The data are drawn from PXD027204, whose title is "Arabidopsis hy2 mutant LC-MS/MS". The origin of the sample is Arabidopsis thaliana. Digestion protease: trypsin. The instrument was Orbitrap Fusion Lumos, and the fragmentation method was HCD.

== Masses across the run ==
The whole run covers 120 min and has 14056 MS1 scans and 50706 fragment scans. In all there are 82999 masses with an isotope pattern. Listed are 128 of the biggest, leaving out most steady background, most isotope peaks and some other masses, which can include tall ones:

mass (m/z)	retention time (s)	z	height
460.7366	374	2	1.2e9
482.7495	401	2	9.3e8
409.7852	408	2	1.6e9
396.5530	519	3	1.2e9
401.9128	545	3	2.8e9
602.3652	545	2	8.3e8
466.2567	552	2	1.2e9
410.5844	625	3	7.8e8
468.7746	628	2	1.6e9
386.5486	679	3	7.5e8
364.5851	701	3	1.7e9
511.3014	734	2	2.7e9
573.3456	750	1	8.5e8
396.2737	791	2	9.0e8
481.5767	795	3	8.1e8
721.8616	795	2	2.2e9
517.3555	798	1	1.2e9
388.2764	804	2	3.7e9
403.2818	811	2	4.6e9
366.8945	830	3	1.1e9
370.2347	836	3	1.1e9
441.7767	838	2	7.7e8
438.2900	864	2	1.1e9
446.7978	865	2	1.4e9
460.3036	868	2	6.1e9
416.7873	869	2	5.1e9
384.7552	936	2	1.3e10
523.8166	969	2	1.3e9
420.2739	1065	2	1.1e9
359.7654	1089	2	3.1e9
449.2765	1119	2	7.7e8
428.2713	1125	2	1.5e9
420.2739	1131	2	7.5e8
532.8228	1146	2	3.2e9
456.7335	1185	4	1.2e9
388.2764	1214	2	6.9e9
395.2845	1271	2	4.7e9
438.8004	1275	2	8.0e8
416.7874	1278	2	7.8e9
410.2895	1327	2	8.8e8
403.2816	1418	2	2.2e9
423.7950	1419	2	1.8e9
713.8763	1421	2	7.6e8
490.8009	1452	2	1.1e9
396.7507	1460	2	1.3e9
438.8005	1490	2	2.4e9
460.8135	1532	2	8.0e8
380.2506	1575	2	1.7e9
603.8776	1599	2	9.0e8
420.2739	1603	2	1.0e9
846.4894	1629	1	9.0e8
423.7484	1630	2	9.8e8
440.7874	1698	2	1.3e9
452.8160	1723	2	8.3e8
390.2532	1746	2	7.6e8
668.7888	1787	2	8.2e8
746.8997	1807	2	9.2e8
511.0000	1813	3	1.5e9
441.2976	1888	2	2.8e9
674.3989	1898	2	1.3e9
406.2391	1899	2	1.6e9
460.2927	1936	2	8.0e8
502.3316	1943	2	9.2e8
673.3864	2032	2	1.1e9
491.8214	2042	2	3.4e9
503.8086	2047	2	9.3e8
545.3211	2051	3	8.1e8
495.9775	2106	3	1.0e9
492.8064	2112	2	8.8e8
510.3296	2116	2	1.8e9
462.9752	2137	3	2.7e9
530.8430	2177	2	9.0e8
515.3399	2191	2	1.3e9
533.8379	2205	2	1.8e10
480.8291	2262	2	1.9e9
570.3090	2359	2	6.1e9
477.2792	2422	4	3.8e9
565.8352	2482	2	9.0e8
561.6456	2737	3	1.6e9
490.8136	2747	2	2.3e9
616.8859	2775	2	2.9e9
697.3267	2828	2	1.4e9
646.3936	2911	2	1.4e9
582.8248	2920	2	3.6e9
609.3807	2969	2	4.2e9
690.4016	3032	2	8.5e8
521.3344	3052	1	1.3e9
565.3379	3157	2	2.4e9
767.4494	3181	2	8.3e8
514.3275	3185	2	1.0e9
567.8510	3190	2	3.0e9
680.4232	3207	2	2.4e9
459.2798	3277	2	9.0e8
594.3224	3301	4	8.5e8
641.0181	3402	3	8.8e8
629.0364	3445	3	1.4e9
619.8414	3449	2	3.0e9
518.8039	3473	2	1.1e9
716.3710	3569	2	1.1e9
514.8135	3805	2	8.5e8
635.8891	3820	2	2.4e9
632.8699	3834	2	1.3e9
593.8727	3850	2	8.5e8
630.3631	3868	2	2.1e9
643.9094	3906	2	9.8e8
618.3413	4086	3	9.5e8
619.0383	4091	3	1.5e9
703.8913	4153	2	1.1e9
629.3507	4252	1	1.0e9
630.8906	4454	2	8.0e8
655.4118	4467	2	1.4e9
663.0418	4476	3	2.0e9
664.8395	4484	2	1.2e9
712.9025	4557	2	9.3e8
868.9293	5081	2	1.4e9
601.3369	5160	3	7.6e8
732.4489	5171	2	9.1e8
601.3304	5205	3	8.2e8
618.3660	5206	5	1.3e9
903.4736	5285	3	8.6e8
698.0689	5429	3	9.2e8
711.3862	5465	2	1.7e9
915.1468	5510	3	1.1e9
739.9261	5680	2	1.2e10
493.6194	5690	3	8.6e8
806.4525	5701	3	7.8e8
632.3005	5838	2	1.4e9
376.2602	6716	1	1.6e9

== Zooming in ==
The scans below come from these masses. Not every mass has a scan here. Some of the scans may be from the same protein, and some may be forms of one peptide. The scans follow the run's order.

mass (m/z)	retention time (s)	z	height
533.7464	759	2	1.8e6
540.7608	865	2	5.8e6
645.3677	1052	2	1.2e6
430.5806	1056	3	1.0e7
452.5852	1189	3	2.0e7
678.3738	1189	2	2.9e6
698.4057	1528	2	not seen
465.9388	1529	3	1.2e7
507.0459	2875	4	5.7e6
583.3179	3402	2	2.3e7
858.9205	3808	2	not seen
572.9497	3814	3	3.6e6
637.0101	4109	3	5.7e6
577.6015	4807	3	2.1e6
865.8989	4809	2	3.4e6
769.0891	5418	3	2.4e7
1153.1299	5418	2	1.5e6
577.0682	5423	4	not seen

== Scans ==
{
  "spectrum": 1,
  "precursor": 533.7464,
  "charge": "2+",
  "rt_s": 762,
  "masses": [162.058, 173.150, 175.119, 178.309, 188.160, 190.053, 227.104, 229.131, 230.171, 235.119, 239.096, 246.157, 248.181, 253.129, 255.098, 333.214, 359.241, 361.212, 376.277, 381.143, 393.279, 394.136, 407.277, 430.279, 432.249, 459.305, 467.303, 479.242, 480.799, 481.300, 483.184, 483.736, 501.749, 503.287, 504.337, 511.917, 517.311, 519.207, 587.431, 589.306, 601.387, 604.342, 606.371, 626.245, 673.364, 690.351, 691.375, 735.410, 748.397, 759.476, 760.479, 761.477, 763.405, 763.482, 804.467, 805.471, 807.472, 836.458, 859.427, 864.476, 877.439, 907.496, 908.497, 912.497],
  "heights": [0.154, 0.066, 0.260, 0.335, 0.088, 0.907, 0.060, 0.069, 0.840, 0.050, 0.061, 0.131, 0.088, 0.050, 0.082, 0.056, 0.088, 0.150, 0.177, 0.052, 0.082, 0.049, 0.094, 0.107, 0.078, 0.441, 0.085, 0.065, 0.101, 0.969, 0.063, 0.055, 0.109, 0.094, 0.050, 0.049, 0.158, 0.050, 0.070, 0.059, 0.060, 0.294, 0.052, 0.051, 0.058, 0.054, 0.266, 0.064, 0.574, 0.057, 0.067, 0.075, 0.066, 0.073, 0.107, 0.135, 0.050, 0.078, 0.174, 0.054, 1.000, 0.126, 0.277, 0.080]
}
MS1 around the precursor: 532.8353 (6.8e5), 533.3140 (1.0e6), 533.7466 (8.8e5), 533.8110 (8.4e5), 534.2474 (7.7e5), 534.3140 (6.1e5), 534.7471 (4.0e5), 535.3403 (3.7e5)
Candidates, best first:
1) [Acetyl]-M[Oxidation]EGSSSAIAR, probability 0.99
Source protein: COP9 signalosome complex subunit 5a (CSN5A, Q8LAZ7)
Identified fragments:
y1	175.12
y2	246.16
y3	359.24
y4	430.28
y5	517.31
y6	604.34
y7	691.38
y8	748.40
y9	877.44
b1	190.05
y2-NH3	229.13
y7-H2O	673.36
y9-H2O	859.43
b2-CH4SO	255.10
a1	162.06
p-CH4SO^2	501.75

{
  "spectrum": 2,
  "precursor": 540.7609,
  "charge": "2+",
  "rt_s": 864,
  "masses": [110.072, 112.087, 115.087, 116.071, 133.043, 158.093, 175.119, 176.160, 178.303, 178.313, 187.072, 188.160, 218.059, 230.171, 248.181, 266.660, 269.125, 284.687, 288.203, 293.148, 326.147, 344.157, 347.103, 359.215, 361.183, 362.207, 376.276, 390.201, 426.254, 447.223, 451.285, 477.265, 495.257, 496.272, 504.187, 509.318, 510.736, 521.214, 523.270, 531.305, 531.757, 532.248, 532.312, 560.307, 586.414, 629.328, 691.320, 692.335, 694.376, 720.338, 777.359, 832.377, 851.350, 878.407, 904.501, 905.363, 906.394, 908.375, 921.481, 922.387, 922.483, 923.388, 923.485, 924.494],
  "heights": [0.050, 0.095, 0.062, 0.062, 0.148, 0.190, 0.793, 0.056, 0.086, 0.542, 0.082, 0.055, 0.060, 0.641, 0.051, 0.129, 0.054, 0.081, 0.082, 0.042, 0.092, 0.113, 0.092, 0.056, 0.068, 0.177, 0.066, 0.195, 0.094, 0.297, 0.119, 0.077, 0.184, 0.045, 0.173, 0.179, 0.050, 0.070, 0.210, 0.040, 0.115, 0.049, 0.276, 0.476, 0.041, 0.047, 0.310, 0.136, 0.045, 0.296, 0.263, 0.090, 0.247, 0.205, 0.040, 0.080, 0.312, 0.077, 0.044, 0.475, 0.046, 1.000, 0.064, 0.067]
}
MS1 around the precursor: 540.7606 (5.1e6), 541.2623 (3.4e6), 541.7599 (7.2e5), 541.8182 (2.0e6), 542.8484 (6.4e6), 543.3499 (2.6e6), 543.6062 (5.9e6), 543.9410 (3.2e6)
Candidates, best first:
1) [TMT6plex]-C[Carbamidomethyl]GIC[Carbamidomethyl]GER, probability 0.99
Source protein: Zinc knuckle (CCHC-type) family protein (At5g20220, A0A1P8BB42)
Identified fragments:
y1	175.12
y3	361.18
y4	521.21
y6	691.32
b1	390.20
b2	447.22
b3	560.31
b4	720.34
b5	777.36
b6	906.39
y1-NH3	158.09
y3-NH3	344.16
y4-NH3	504.19
a1	362.21
a3	532.31
a6	878.41
p-H2O^2	531.76
p-NH3^2	532.25
internal C[Carbamidomethyl]GE	347.10
imm R-NH3	112.09
imm C(cam)	133.04
intact tag	230.17

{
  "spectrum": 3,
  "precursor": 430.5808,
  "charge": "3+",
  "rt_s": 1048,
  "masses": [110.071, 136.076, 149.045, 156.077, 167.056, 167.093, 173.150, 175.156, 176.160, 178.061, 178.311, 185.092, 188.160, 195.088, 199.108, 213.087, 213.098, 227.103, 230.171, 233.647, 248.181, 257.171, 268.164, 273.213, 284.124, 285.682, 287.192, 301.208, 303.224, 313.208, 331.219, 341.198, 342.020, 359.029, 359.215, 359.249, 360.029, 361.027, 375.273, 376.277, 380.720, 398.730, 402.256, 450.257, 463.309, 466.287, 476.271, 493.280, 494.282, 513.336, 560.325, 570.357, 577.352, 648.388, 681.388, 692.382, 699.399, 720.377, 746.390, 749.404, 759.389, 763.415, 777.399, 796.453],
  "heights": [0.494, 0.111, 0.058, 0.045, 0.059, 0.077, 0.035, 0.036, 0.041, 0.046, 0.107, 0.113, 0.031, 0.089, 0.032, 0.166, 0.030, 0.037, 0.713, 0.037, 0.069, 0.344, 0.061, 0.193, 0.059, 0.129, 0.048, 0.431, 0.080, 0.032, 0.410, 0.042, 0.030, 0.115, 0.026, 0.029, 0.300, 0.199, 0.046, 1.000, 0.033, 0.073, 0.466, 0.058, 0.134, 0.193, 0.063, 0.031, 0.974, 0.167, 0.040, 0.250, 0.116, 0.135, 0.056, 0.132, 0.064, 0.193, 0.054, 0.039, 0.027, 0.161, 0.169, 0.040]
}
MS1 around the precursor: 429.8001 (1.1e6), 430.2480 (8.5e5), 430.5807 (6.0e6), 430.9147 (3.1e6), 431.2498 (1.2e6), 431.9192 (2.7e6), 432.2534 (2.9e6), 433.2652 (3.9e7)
Candidates, best first:
1) [TMT6plex]-TYPEGHK[TMT6plex], probability 0.99
Source protein: COP9 signalosome complex subunit 5a (CSN5A, Q8LAZ7)
Identified fragments:
y1	376.28
y2	513.34
y2^2	257.17
y3	570.36
y3^2	285.68
y4	699.40
y5	796.45
y5^2	398.73
b1	331.22
b2	494.28
b4	720.38
b5	777.40
y1-NH3	359.25
y4-H2O	681.39
y4-H2O^2	341.20
b2-H2O	476.27
b5-H2O	759.39
a1	303.22
a2	466.29
a4	692.38
a5	749.40
internal GH-CO	167.09
internal GH	195.09
internal PE-CO	199.11
internal PE	227.10
internal PEG	284.12
imm H	110.07
imm Y	136.08
intact tag	230.17

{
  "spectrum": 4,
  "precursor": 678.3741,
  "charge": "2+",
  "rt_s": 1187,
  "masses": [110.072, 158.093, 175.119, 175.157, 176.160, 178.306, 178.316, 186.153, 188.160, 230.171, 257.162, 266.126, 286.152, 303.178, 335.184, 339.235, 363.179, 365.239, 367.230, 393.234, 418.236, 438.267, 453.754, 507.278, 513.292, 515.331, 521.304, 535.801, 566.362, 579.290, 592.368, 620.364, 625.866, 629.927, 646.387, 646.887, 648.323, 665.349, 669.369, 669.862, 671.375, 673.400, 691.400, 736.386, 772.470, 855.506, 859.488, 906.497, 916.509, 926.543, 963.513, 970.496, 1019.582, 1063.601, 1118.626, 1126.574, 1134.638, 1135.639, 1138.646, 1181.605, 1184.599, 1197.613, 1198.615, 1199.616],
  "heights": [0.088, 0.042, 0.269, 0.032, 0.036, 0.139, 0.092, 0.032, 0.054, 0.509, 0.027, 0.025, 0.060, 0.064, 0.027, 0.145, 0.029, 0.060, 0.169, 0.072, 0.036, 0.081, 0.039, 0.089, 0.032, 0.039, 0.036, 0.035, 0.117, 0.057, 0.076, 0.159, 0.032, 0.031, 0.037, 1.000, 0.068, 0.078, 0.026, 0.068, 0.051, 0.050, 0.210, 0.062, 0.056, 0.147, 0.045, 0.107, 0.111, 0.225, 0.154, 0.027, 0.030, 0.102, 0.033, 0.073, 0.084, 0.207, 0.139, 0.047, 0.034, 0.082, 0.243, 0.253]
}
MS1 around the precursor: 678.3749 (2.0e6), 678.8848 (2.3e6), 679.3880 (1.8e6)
Candidates, best first:
1) [TMT6plex]-YGGIAPAGHQR, probability 0.99
Source protein: COP9 signalosome complex subunit 5a (CSN5A, Q8LAZ7)
Identified fragments:
y1	175.12
y2	303.18
y6	665.35
y7	736.39
y9	906.50
y9^2	453.75
y10	963.51
b1	393.23
b3	507.28
b4	620.36
b5	691.40
b7	859.49
b8	916.51
y1-NH3	158.09
y2-NH3	286.15
y6-NH3	648.32
a1	365.24
a4	592.37
p-H2O^2	669.37
p-NH3^2	669.86
internal AGH	266.13
internal PAGH	363.18
imm H	110.07
intact tag	230.17

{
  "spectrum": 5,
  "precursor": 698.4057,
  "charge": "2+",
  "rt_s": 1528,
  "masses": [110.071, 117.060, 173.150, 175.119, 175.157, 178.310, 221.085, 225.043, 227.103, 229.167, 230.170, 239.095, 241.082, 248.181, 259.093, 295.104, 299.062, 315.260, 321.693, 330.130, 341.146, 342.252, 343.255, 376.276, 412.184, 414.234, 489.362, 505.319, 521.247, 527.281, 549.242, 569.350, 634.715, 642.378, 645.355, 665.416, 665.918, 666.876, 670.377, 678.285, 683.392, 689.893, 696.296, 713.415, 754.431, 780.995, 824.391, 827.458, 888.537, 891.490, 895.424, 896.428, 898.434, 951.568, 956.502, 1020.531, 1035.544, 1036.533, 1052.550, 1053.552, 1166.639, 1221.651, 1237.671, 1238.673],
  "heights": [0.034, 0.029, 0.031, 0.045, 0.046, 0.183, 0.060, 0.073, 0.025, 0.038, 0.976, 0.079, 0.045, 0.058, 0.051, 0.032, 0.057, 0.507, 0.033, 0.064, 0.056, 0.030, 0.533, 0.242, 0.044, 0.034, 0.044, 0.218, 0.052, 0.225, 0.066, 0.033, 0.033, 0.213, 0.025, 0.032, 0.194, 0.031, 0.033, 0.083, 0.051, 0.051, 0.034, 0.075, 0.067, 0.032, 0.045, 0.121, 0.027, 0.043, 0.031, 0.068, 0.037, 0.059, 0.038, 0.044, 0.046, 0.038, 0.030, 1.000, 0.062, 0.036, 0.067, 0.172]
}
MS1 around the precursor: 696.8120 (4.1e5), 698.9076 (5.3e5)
Candidates, best first:
1) [TMT6plex]-IPENAHEK[TMT6plex], probability 0.99
Source protein: Probable eukaryotic translation initiation factor 5-1 (At1g36730, Q9C8F1)
Identified fragments:
y1	376.28
y2	505.32
y3	642.38
y4	713.42
y5	827.46
y5^2	414.23
y6	956.50
y7	1053.55
y7^2	527.28
b1	343.26
b3	569.35
b4	683.39
b5	754.43
b6	891.49
b7	1020.53
y7-H2O	1035.54
y7-NH3	1036.53
a1	315.26
p-NH3^2	689.89
internal PE	227.10
internal PEN	341.15
internal PENA	412.18
internal PENAH	549.24
internal PENAHE	678.29
imm H	110.07
intact tag	230.17

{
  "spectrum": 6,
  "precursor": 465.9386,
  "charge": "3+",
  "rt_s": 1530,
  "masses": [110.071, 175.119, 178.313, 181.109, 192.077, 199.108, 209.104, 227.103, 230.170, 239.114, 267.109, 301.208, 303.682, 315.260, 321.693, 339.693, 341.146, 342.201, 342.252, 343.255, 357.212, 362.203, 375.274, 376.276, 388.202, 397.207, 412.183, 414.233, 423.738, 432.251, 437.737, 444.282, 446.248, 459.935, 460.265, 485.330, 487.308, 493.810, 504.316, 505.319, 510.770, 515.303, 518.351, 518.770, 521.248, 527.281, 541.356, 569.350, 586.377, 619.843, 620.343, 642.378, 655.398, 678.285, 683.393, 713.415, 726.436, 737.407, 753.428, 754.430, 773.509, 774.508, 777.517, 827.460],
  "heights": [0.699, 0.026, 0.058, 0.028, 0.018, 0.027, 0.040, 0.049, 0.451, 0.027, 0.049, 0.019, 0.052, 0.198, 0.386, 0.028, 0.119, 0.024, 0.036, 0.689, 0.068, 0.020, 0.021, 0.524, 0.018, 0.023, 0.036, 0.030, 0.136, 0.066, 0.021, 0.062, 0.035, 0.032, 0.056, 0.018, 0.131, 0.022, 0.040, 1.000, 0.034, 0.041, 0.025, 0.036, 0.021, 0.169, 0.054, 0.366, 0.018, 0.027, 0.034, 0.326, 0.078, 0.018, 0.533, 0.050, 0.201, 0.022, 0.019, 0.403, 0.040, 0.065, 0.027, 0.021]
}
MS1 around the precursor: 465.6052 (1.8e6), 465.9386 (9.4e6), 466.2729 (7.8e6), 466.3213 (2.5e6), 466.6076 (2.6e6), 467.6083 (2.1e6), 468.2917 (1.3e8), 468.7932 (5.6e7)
The same neutral mass as scan 5, at another charge and at about the same time. The peaks in common include that scan's b5, y1, y2, y3, y4, y5, y5^2 and y7^2.
Candidates, best first:
1) [TMT6plex]-IPENAHEK[TMT6plex], probability 0.99
Source protein: Probable eukaryotic translation initiation factor 5-1 (At1g36730, Q9C8F1)
Identified fragments:
y1	376.28
y2	505.32
y3	642.38
y3^2	321.69
y4	713.42
y4^2	357.21
y5	827.46
y5^2	414.23
y7^2	527.28
b1	343.26
b3	569.35
b4	683.39
b5	754.43
b6^2	446.25
b7^2	510.77
y2-H2O	487.31
y7-NH3^2	518.77
b5-NH3	737.41
b6-NH3^2	437.74
a1	315.26
a3	541.36
a4	655.40
a5	726.44
p-H2O^3	459.94
p-NH3^3	460.27
internal AH-CO	181.11
internal PE-CO	199.11
internal AH	209.10
internal PE	227.10
internal HE-CO	239.11
internal HE	267.11
internal PEN	341.15
internal PENA	412.18
internal PENAHE	678.29
imm H	110.07
intact tag	230.17

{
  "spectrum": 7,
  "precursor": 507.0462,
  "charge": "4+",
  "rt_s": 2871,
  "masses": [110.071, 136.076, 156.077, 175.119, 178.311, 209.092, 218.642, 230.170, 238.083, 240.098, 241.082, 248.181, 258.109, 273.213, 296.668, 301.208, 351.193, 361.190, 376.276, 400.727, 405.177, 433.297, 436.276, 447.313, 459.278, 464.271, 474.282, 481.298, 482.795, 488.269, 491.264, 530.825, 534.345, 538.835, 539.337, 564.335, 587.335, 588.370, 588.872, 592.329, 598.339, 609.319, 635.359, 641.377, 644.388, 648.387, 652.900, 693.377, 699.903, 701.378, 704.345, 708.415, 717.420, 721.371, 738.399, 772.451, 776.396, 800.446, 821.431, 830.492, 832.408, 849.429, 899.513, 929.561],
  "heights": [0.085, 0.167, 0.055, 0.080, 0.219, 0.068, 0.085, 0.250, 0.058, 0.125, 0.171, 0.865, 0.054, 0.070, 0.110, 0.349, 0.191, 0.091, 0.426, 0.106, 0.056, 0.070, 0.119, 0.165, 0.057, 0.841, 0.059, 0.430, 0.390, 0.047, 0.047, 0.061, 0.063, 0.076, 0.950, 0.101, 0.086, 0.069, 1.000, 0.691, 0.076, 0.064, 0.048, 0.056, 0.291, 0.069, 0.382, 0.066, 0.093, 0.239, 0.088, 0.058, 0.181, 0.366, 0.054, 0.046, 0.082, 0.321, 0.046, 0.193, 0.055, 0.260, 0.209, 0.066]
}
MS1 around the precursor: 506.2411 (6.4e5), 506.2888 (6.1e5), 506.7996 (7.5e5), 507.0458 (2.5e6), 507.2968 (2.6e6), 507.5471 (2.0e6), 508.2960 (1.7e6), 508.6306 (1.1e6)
Candidates, best first: unidentified

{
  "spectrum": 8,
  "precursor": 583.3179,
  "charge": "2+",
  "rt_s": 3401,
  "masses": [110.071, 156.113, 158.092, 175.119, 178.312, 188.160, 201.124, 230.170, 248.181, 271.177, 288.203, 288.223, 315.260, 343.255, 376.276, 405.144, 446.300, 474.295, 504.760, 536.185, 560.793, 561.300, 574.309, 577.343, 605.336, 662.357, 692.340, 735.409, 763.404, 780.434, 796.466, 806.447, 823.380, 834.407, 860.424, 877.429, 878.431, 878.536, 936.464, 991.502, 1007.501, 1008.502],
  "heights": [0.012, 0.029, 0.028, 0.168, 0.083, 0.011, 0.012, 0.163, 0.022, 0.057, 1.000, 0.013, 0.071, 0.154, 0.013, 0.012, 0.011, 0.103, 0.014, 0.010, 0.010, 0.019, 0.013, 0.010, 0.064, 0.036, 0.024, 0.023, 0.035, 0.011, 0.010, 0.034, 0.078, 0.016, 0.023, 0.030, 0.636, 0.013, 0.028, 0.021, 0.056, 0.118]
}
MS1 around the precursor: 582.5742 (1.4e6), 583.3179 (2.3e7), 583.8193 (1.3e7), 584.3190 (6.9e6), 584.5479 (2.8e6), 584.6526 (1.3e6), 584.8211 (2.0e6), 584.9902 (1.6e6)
Candidates, best first:
1) [TMT6plex]-IMMGTDIR, probability 0.99
Source protein: Protein PLASTID TRANSCRIPTIONALLY ACTIVE 12, chloroplastic (PTAC12, F4IHY7)
Identified fragments:
y1	175.12
y2	288.20
y5	561.30
y6	692.34
y7	823.38
b1	343.26
b2	474.30
b3	605.34
b4	662.36
b5	763.40
b6	878.43
y1-NH3	158.09
y2-NH3	271.18
b6-H2O	860.42
a1	315.26
a2	446.30
a3	577.34
a5	735.41
p-H2O^2	574.31
internal MGTD	405.14
intact tag	230.17

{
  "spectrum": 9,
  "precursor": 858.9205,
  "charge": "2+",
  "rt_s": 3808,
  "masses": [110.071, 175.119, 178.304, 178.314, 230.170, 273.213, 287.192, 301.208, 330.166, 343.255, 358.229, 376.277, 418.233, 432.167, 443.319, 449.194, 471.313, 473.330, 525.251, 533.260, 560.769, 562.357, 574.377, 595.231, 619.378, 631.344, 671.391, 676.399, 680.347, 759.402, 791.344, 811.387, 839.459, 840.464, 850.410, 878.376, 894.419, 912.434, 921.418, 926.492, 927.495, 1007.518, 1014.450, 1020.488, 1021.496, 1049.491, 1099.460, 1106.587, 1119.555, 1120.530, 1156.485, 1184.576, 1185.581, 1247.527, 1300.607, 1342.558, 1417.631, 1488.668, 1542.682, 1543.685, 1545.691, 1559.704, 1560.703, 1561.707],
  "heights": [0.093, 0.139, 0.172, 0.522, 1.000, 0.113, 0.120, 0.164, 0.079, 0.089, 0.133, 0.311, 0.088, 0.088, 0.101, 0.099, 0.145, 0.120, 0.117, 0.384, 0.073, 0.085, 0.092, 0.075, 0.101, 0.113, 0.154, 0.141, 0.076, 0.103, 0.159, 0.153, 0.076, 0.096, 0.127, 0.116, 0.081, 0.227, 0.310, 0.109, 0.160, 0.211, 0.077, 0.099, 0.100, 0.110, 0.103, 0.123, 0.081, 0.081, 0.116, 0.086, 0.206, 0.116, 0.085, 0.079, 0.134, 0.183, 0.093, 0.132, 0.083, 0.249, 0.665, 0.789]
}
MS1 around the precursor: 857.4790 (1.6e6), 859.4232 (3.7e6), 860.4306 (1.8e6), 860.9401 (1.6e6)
Candidates, best first:
1) [TMT6plex]-GMDEESYGGWK[TMT6plex], probability 0.99
Source protein: 16 kDa phloem protein 2 (PP16-2, Q9C8S6)
Identified fragments:
y1	376.28
y2	562.36
y3	619.38
y4	676.40
y5	839.46
y6	926.49
y8	1184.58
b1	287.19
b2	418.23
b3	533.26
b5	791.34
b6	878.38
p-NH3^2	850.41
intact tag	230.17

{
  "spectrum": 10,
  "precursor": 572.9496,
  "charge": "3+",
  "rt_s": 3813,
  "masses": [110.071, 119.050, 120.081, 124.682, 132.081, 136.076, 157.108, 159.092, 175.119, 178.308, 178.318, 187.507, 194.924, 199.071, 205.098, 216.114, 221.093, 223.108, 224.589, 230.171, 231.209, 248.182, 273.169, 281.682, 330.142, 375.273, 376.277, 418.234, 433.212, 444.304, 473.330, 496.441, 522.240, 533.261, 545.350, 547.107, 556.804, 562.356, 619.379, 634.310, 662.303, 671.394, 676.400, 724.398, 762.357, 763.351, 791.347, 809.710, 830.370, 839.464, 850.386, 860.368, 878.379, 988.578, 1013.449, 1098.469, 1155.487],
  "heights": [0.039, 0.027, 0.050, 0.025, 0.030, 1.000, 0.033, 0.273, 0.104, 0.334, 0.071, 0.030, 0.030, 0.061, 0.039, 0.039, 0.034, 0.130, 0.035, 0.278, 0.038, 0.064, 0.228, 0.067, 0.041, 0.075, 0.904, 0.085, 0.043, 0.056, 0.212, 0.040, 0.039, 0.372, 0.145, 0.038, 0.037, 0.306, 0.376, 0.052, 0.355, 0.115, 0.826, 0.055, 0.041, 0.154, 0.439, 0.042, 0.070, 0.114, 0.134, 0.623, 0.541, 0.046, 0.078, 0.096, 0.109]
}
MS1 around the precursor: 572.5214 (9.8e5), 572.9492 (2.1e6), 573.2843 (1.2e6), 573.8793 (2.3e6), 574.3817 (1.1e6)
Same neutral mass as scan 9, in a different charge state and at about the same time. The peaks in common include that scan's b3, b5, b6, y1, y2, y3, y4 and y5.
Candidates, best first:
1) [TMT6plex]-GMDEESYGGWK[TMT6plex], probability 0.99
Source protein: 16 kDa phloem protein 2 (PP16-2, Q9C8S6)
Identified fragments:
y1	376.28
y2	562.36
y2^2	281.68
y3	619.38
y4	676.40
y5	839.46
b2	418.23
b3	533.26
b4	662.30
b5	791.35
b6	878.38
b8	1098.47
b9	1155.49
y2-NH3^2	273.17
b6-H2O	860.37
a4	634.31
a5	763.35
a6	850.39
internal YG	221.09
imm Y	136.08
imm W	159.09
intact tag	230.17

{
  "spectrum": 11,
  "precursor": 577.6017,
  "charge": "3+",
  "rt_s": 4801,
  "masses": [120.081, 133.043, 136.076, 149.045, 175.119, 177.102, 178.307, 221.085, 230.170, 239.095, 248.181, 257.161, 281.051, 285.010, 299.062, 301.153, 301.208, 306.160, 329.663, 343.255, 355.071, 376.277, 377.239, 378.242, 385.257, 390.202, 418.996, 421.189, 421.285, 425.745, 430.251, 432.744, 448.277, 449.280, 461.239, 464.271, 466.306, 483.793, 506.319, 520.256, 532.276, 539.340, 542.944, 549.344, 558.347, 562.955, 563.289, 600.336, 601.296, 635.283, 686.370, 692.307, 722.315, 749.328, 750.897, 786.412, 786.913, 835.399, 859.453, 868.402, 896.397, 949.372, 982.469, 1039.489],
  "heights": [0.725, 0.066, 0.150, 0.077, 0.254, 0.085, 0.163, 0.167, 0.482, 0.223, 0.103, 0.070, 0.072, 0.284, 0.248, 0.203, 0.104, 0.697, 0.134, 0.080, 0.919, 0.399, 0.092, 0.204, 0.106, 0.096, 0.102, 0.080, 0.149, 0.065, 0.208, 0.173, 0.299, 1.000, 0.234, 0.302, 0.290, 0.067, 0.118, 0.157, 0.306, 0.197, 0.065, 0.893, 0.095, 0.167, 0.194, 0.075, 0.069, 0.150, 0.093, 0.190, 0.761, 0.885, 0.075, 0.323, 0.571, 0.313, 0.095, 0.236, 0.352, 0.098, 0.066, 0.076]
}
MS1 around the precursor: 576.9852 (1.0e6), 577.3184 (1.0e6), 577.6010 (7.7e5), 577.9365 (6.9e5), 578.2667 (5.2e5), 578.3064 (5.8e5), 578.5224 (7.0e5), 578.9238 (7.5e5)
Candidates, best first:
1) [TMT6plex]-C[Carbamidomethyl]AAC[Carbamidomethyl]GFLSDVDMR, probability 0.99
Source protein: Probable eukaryotic translation initiation factor 5-1 (At1g36730, Q9C8F1)
Identified fragments:
y1	175.12
y2	306.16
y3	421.19
y4	520.26
y5	635.28
y6	722.32
y7	835.40
y8	982.47
y9	1039.49
b1	390.20
b2	461.24
b3	532.28
b4	692.31
b5	749.33
b6	896.40
a6	868.40
imm F	120.08
imm C(cam)	133.04
intact tag	230.17

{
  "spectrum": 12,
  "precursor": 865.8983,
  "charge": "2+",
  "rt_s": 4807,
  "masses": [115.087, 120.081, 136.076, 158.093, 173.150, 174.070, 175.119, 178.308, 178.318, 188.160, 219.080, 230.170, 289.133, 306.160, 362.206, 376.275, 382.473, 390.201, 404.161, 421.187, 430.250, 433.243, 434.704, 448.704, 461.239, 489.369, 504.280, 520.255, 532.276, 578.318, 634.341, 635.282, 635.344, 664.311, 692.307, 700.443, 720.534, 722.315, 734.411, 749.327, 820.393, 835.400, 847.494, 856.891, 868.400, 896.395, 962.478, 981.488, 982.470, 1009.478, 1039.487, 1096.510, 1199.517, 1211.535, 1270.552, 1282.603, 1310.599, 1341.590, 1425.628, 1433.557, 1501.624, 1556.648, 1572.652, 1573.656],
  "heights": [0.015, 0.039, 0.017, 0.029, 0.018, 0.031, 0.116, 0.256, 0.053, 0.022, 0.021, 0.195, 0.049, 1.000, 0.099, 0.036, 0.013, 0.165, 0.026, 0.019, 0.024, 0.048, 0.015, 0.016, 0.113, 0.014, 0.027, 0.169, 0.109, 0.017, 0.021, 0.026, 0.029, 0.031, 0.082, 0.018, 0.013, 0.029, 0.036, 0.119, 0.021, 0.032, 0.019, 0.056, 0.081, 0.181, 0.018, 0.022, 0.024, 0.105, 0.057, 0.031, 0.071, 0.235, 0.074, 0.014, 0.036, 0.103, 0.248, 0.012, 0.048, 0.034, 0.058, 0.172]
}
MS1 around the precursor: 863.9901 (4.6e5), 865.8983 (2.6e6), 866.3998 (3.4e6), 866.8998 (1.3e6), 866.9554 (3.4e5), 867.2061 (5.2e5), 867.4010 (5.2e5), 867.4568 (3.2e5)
The same neutral mass as scan 11, at another charge and at about the same time. Recurring here: scan 11's y2, y3, y4, y5, y6, y7, y8 and y9.
Candidates, best first:
1) [TMT6plex]-C[Carbamidomethyl]AAC[Carbamidomethyl]GFLSDVDMR, probability 0.99
Source protein: Probable eukaryotic translation initiation factor 5-1 (At1g36730, Q9C8F1)
Identified fragments:
y1	175.12
y2	306.16
y3	421.19
y4	520.26
y5	635.28
y6	722.32
y7	835.40
y8	982.47
y9	1039.49
y10	1199.52
y11	1270.55
y12	1341.59
b1	390.20
b2	461.24
b3	532.28
b4	692.31
b5	749.33
b6	896.40
b7	1009.48
b8	1096.51
b9	1211.54
b10	1310.60
b11	1425.63
y1-NH3	158.09
y2-NH3	289.13
y3-NH3	404.16
a1	362.21
a2	433.24
a3	504.28
a4	664.31
a6	868.40
a7	981.49
p-H2O^2	856.89
imm F	120.08
intact tag	230.17

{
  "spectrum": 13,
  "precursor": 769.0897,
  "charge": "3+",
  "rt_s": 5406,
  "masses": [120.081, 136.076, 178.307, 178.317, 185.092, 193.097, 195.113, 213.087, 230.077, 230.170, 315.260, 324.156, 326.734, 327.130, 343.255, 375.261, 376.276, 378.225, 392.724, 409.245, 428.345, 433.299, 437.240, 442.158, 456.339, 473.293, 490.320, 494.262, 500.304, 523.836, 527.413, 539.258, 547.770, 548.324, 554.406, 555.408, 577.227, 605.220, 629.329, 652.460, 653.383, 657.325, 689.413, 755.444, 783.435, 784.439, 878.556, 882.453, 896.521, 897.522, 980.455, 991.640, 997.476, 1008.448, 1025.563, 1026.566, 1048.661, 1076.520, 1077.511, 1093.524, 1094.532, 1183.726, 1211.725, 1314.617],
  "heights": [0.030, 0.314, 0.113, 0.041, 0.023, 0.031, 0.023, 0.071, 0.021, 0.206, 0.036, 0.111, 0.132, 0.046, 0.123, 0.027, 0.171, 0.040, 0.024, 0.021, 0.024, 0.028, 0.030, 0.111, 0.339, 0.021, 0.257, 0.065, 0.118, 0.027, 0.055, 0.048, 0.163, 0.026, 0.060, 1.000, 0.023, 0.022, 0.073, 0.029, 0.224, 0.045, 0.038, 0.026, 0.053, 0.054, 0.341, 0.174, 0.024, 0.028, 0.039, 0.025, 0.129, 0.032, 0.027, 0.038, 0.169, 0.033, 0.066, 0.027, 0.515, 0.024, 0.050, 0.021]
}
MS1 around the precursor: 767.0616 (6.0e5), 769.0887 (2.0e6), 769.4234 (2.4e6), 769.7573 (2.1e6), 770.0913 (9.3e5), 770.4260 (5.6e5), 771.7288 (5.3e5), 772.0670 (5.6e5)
Candidates, best first:
1) [TMT6plex]-IIVPPELGYPDNDYNK[TMT6plex], probability 0.99
Source protein: Peptidyl-prolyl cis-trans isomerase FKBP19, chloroplastic (FKBP19, Q9LYR5)
Identified fragments:
y1	376.28
y2	490.32
y3	653.38
y5	882.45
y6	997.48
y7	1094.53
y7^2	547.77
y9	1314.62
b1	343.26
b2	456.34
b3	555.41
b4	652.46
b6	878.56
b7	991.64
b8	1048.66
b9	1211.73
y2-NH3	473.29
y6-NH3	980.46
y7-H2O	1076.52
y7-NH3	1077.51
y7-NH3^2	539.26
a1	315.26
a2	428.35
a3	527.41
a9	1183.73
internal PD-CO	185.09
internal PP	195.11
internal PD	213.09
internal DN	230.08
internal PPE	324.16
internal PDN	327.13
internal PPEL	437.24
internal PDND	442.16
internal PPELG	494.26
internal PDNDY	605.22
internal PPELGY	657.33
imm Y	136.08
intact tag	230.17

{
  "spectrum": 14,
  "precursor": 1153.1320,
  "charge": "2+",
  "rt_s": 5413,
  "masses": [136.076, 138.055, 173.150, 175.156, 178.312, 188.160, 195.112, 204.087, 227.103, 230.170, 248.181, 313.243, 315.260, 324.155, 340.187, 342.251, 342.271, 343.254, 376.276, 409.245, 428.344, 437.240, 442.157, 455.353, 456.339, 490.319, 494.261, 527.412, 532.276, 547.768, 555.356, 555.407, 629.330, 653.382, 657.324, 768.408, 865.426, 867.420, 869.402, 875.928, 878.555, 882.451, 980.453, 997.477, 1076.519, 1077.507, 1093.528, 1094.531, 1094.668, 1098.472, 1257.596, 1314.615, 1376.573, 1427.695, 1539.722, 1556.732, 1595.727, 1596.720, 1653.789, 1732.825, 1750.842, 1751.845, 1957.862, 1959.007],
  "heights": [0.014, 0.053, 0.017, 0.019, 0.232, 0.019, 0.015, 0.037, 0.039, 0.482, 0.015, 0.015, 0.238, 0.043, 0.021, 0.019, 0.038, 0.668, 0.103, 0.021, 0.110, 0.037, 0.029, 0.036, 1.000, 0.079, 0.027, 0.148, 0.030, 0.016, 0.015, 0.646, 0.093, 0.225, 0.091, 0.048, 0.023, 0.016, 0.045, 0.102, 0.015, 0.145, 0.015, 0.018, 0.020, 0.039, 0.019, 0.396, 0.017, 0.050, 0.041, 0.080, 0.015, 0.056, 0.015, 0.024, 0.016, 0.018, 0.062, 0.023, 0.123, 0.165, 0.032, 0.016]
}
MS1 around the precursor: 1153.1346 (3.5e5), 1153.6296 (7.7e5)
Same neutral mass as scan 13, in a different charge state and at about the same time. The peaks in common include that scan's b6, y1, y2, y3, y5, y6, y7 and y9.
Candidates, best first:
1) [TMT6plex]-IIVPPELGYPDNDYNK[TMT6plex], probability 0.99
Source protein: Peptidyl-prolyl cis-trans isomerase FKBP19, chloroplastic (FKBP19, Q9LYR5)
Identified fragments:
y1	376.28
y2	490.32
y3	653.38
y4	768.41
y5	882.45
y6	997.48
y7	1094.53
y8	1257.60
y9	1314.62
y10	1427.70
y11	1556.73
y12	1653.79
y13	1750.84
y13^2	875.93
b1	343.25
b2	456.34
b3	555.41
b6	878.56
y5-NH3	865.43
y6-NH3	980.45
y7-H2O	1076.52
y7-NH3	1077.51
y11-NH3	1539.72
y13-H2O	1732.83
y13-NH3^2	867.42
a1	315.26
a2	428.34
a3	527.41
internal PP	195.11
internal PE	227.10
internal PPE	324.16
internal PEL	340.19
internal PPEL	437.24
internal PDND	442.16
internal PPELG	494.26
internal PPELGY	657.32
imm Y	136.08
intact tag	230.17
y13 iso1	1751.85

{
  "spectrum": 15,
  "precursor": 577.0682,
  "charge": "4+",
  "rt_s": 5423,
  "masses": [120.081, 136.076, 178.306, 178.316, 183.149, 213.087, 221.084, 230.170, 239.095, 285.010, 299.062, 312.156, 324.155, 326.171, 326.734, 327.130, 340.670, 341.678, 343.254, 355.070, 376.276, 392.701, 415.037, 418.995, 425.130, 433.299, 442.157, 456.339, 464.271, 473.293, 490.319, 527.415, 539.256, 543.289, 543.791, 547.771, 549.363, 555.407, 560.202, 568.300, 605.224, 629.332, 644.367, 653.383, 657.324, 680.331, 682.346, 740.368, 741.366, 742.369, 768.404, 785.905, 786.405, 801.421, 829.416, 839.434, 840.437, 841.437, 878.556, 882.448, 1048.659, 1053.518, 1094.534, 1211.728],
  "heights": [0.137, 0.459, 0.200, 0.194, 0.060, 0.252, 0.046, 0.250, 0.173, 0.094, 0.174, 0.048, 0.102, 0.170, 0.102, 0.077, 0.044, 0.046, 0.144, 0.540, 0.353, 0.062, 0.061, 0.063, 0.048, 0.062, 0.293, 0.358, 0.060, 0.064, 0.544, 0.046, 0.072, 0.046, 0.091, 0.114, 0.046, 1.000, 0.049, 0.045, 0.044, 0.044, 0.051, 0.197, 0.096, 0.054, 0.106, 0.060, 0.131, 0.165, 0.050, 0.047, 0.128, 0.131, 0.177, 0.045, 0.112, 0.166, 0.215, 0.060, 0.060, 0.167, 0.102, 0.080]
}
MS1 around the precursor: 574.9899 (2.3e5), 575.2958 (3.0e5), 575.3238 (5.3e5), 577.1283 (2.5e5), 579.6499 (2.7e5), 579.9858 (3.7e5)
The same neutral mass as scan 13, in a different charge state and at about the same time. Shared peaks include scan 13's b8, b9, y1, y2, y3, y5, y7 and y7^2.
Candidates, best first:
1) [TMT6plex]-IIVPPELGYPDNDYNK[TMT6plex], probability 0.99
Source protein: Peptidyl-prolyl cis-trans isomerase FKBP19, chloroplastic (FKBP19, Q9LYR5)
Identified fragments:
y1	376.28
y2	490.32
y3	653.38
y4	768.40
y5	882.45
y7	1094.53
y7^2	547.77
b1	343.25
b2	456.34
b3	555.41
b6	878.56
b8	1048.66
b9	1211.73
y2-NH3	473.29
y7-NH3^2	539.26
a3	527.42
internal PD	213.09
internal PPE	324.16
internal PDN	327.13
internal PDND	442.16
internal PDNDY	605.22
internal PPELGY	657.32
imm Y	136.08
intact tag	230.17

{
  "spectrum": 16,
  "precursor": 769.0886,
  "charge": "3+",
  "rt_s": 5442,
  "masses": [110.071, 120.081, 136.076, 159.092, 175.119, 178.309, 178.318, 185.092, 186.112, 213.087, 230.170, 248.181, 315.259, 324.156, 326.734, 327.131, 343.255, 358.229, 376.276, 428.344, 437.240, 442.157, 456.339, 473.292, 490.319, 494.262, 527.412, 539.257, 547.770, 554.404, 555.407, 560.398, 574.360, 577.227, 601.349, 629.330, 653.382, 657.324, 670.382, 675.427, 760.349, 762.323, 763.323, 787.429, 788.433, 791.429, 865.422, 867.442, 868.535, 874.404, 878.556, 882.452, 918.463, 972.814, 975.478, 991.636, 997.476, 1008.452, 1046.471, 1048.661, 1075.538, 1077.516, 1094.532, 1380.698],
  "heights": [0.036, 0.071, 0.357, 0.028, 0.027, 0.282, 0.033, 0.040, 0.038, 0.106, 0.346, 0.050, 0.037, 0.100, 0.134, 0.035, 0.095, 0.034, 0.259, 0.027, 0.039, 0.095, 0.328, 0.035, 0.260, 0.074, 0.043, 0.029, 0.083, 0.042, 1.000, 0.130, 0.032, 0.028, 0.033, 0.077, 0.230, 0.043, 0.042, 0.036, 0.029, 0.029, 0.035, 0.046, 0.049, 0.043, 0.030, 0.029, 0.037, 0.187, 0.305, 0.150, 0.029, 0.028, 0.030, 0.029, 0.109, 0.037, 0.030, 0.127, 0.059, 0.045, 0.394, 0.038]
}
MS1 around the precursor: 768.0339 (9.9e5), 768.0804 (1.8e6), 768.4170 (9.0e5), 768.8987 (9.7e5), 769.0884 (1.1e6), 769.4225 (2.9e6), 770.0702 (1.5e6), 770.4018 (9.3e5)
The same neutral mass as scan 15, at another charge and at about the same time. Recurring here: that scan's b6, b8, y1, y2, y3, y5, y7 and y7^2.
Candidates, best first:
1) [TMT6plex]-IIVPPELGYPDNDYNK[TMT6plex], probability 0.99
Source protein: Peptidyl-prolyl cis-trans isomerase FKBP19, chloroplastic (FKBP19, Q9LYR5)
Identified fragments:
y1	376.28
y2	490.32
y3	653.38
y5	882.45
y6	997.48
y7	1094.53
y7^2	547.77
b1	343.26
b2	456.34
b3	555.41
b6	878.56
b7	991.64
b8	1048.66
y2-NH3	473.29
y5-NH3	865.42
y7-NH3	1077.52
y7-NH3^2	539.26
a1	315.26
a2	428.34
a3	527.41
internal PD-CO	185.09
internal PD	213.09
internal PPE	324.16
internal PDN	327.13
internal PPEL	437.24
internal PDND	442.16
internal PPELG	494.26
internal PPELGY	657.32
imm Y	136.08
intact tag	230.17

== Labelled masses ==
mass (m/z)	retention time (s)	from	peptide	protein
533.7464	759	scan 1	[Acetyl]-M[Oxidation]EGSSSAIAR	CSN5A
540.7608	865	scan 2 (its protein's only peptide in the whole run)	[TMT6plex]-C[Carbamidomethyl]GIC[Carbamidomethyl]GER	Zinc knuckle (CCHC-type) family protein (A0A1P8BB42) (rests on one peptide)
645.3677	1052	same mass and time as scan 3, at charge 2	[TMT6plex]-TYPEGHK[TMT6plex]	CSN5A
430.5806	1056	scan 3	[TMT6plex]-TYPEGHK[TMT6plex]	CSN5A
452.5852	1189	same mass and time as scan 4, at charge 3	[TMT6plex]-YGGIAPAGHQR	CSN5A
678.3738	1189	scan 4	[TMT6plex]-YGGIAPAGHQR	CSN5A
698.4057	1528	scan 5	[TMT6plex]-IPENAHEK[TMT6plex]	At1g36730
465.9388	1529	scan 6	[TMT6plex]-IPENAHEK[TMT6plex]	At1g36730
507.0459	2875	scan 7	unassigned	-
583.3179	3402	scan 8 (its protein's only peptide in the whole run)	[TMT6plex]-IMMGTDIR	PTAC12 (rests on one peptide)
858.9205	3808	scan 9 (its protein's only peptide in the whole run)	[TMT6plex]-GMDEESYGGWK[TMT6plex]	PP16-2 (rests on one peptide)
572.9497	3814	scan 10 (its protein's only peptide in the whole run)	[TMT6plex]-GMDEESYGGWK[TMT6plex]	PP16-2 (rests on one peptide)
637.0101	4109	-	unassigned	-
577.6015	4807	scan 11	[TMT6plex]-C[Carbamidomethyl]AAC[Carbamidomethyl]GFLSDVDMR	At1g36730
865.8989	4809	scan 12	[TMT6plex]-C[Carbamidomethyl]AAC[Carbamidomethyl]GFLSDVDMR	At1g36730
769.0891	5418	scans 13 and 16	[TMT6plex]-IIVPPELGYPDNDYNK[TMT6plex]	FKBP19
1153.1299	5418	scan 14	[TMT6plex]-IIVPPELGYPDNDYNK[TMT6plex]	FKBP19
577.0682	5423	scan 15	[TMT6plex]-IIVPPELGYPDNDYNK[TMT6plex]	FKBP19

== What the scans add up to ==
- Scans 1, 3 and 4: 3 peptides of COP9 signalosome complex subunit 5a (CSN5A, Q8LAZ7). These scans cover residues 1-10, 192-198 and 289-299 of its 357 residues.
- Scans 5, 6, 11 and 12: 2 peptides of Probable eukaryotic translation initiation factor 5-1 (At1g36730, Q9C8F1). These scans cover residues 123-135 and 284-291 of its 439 residues.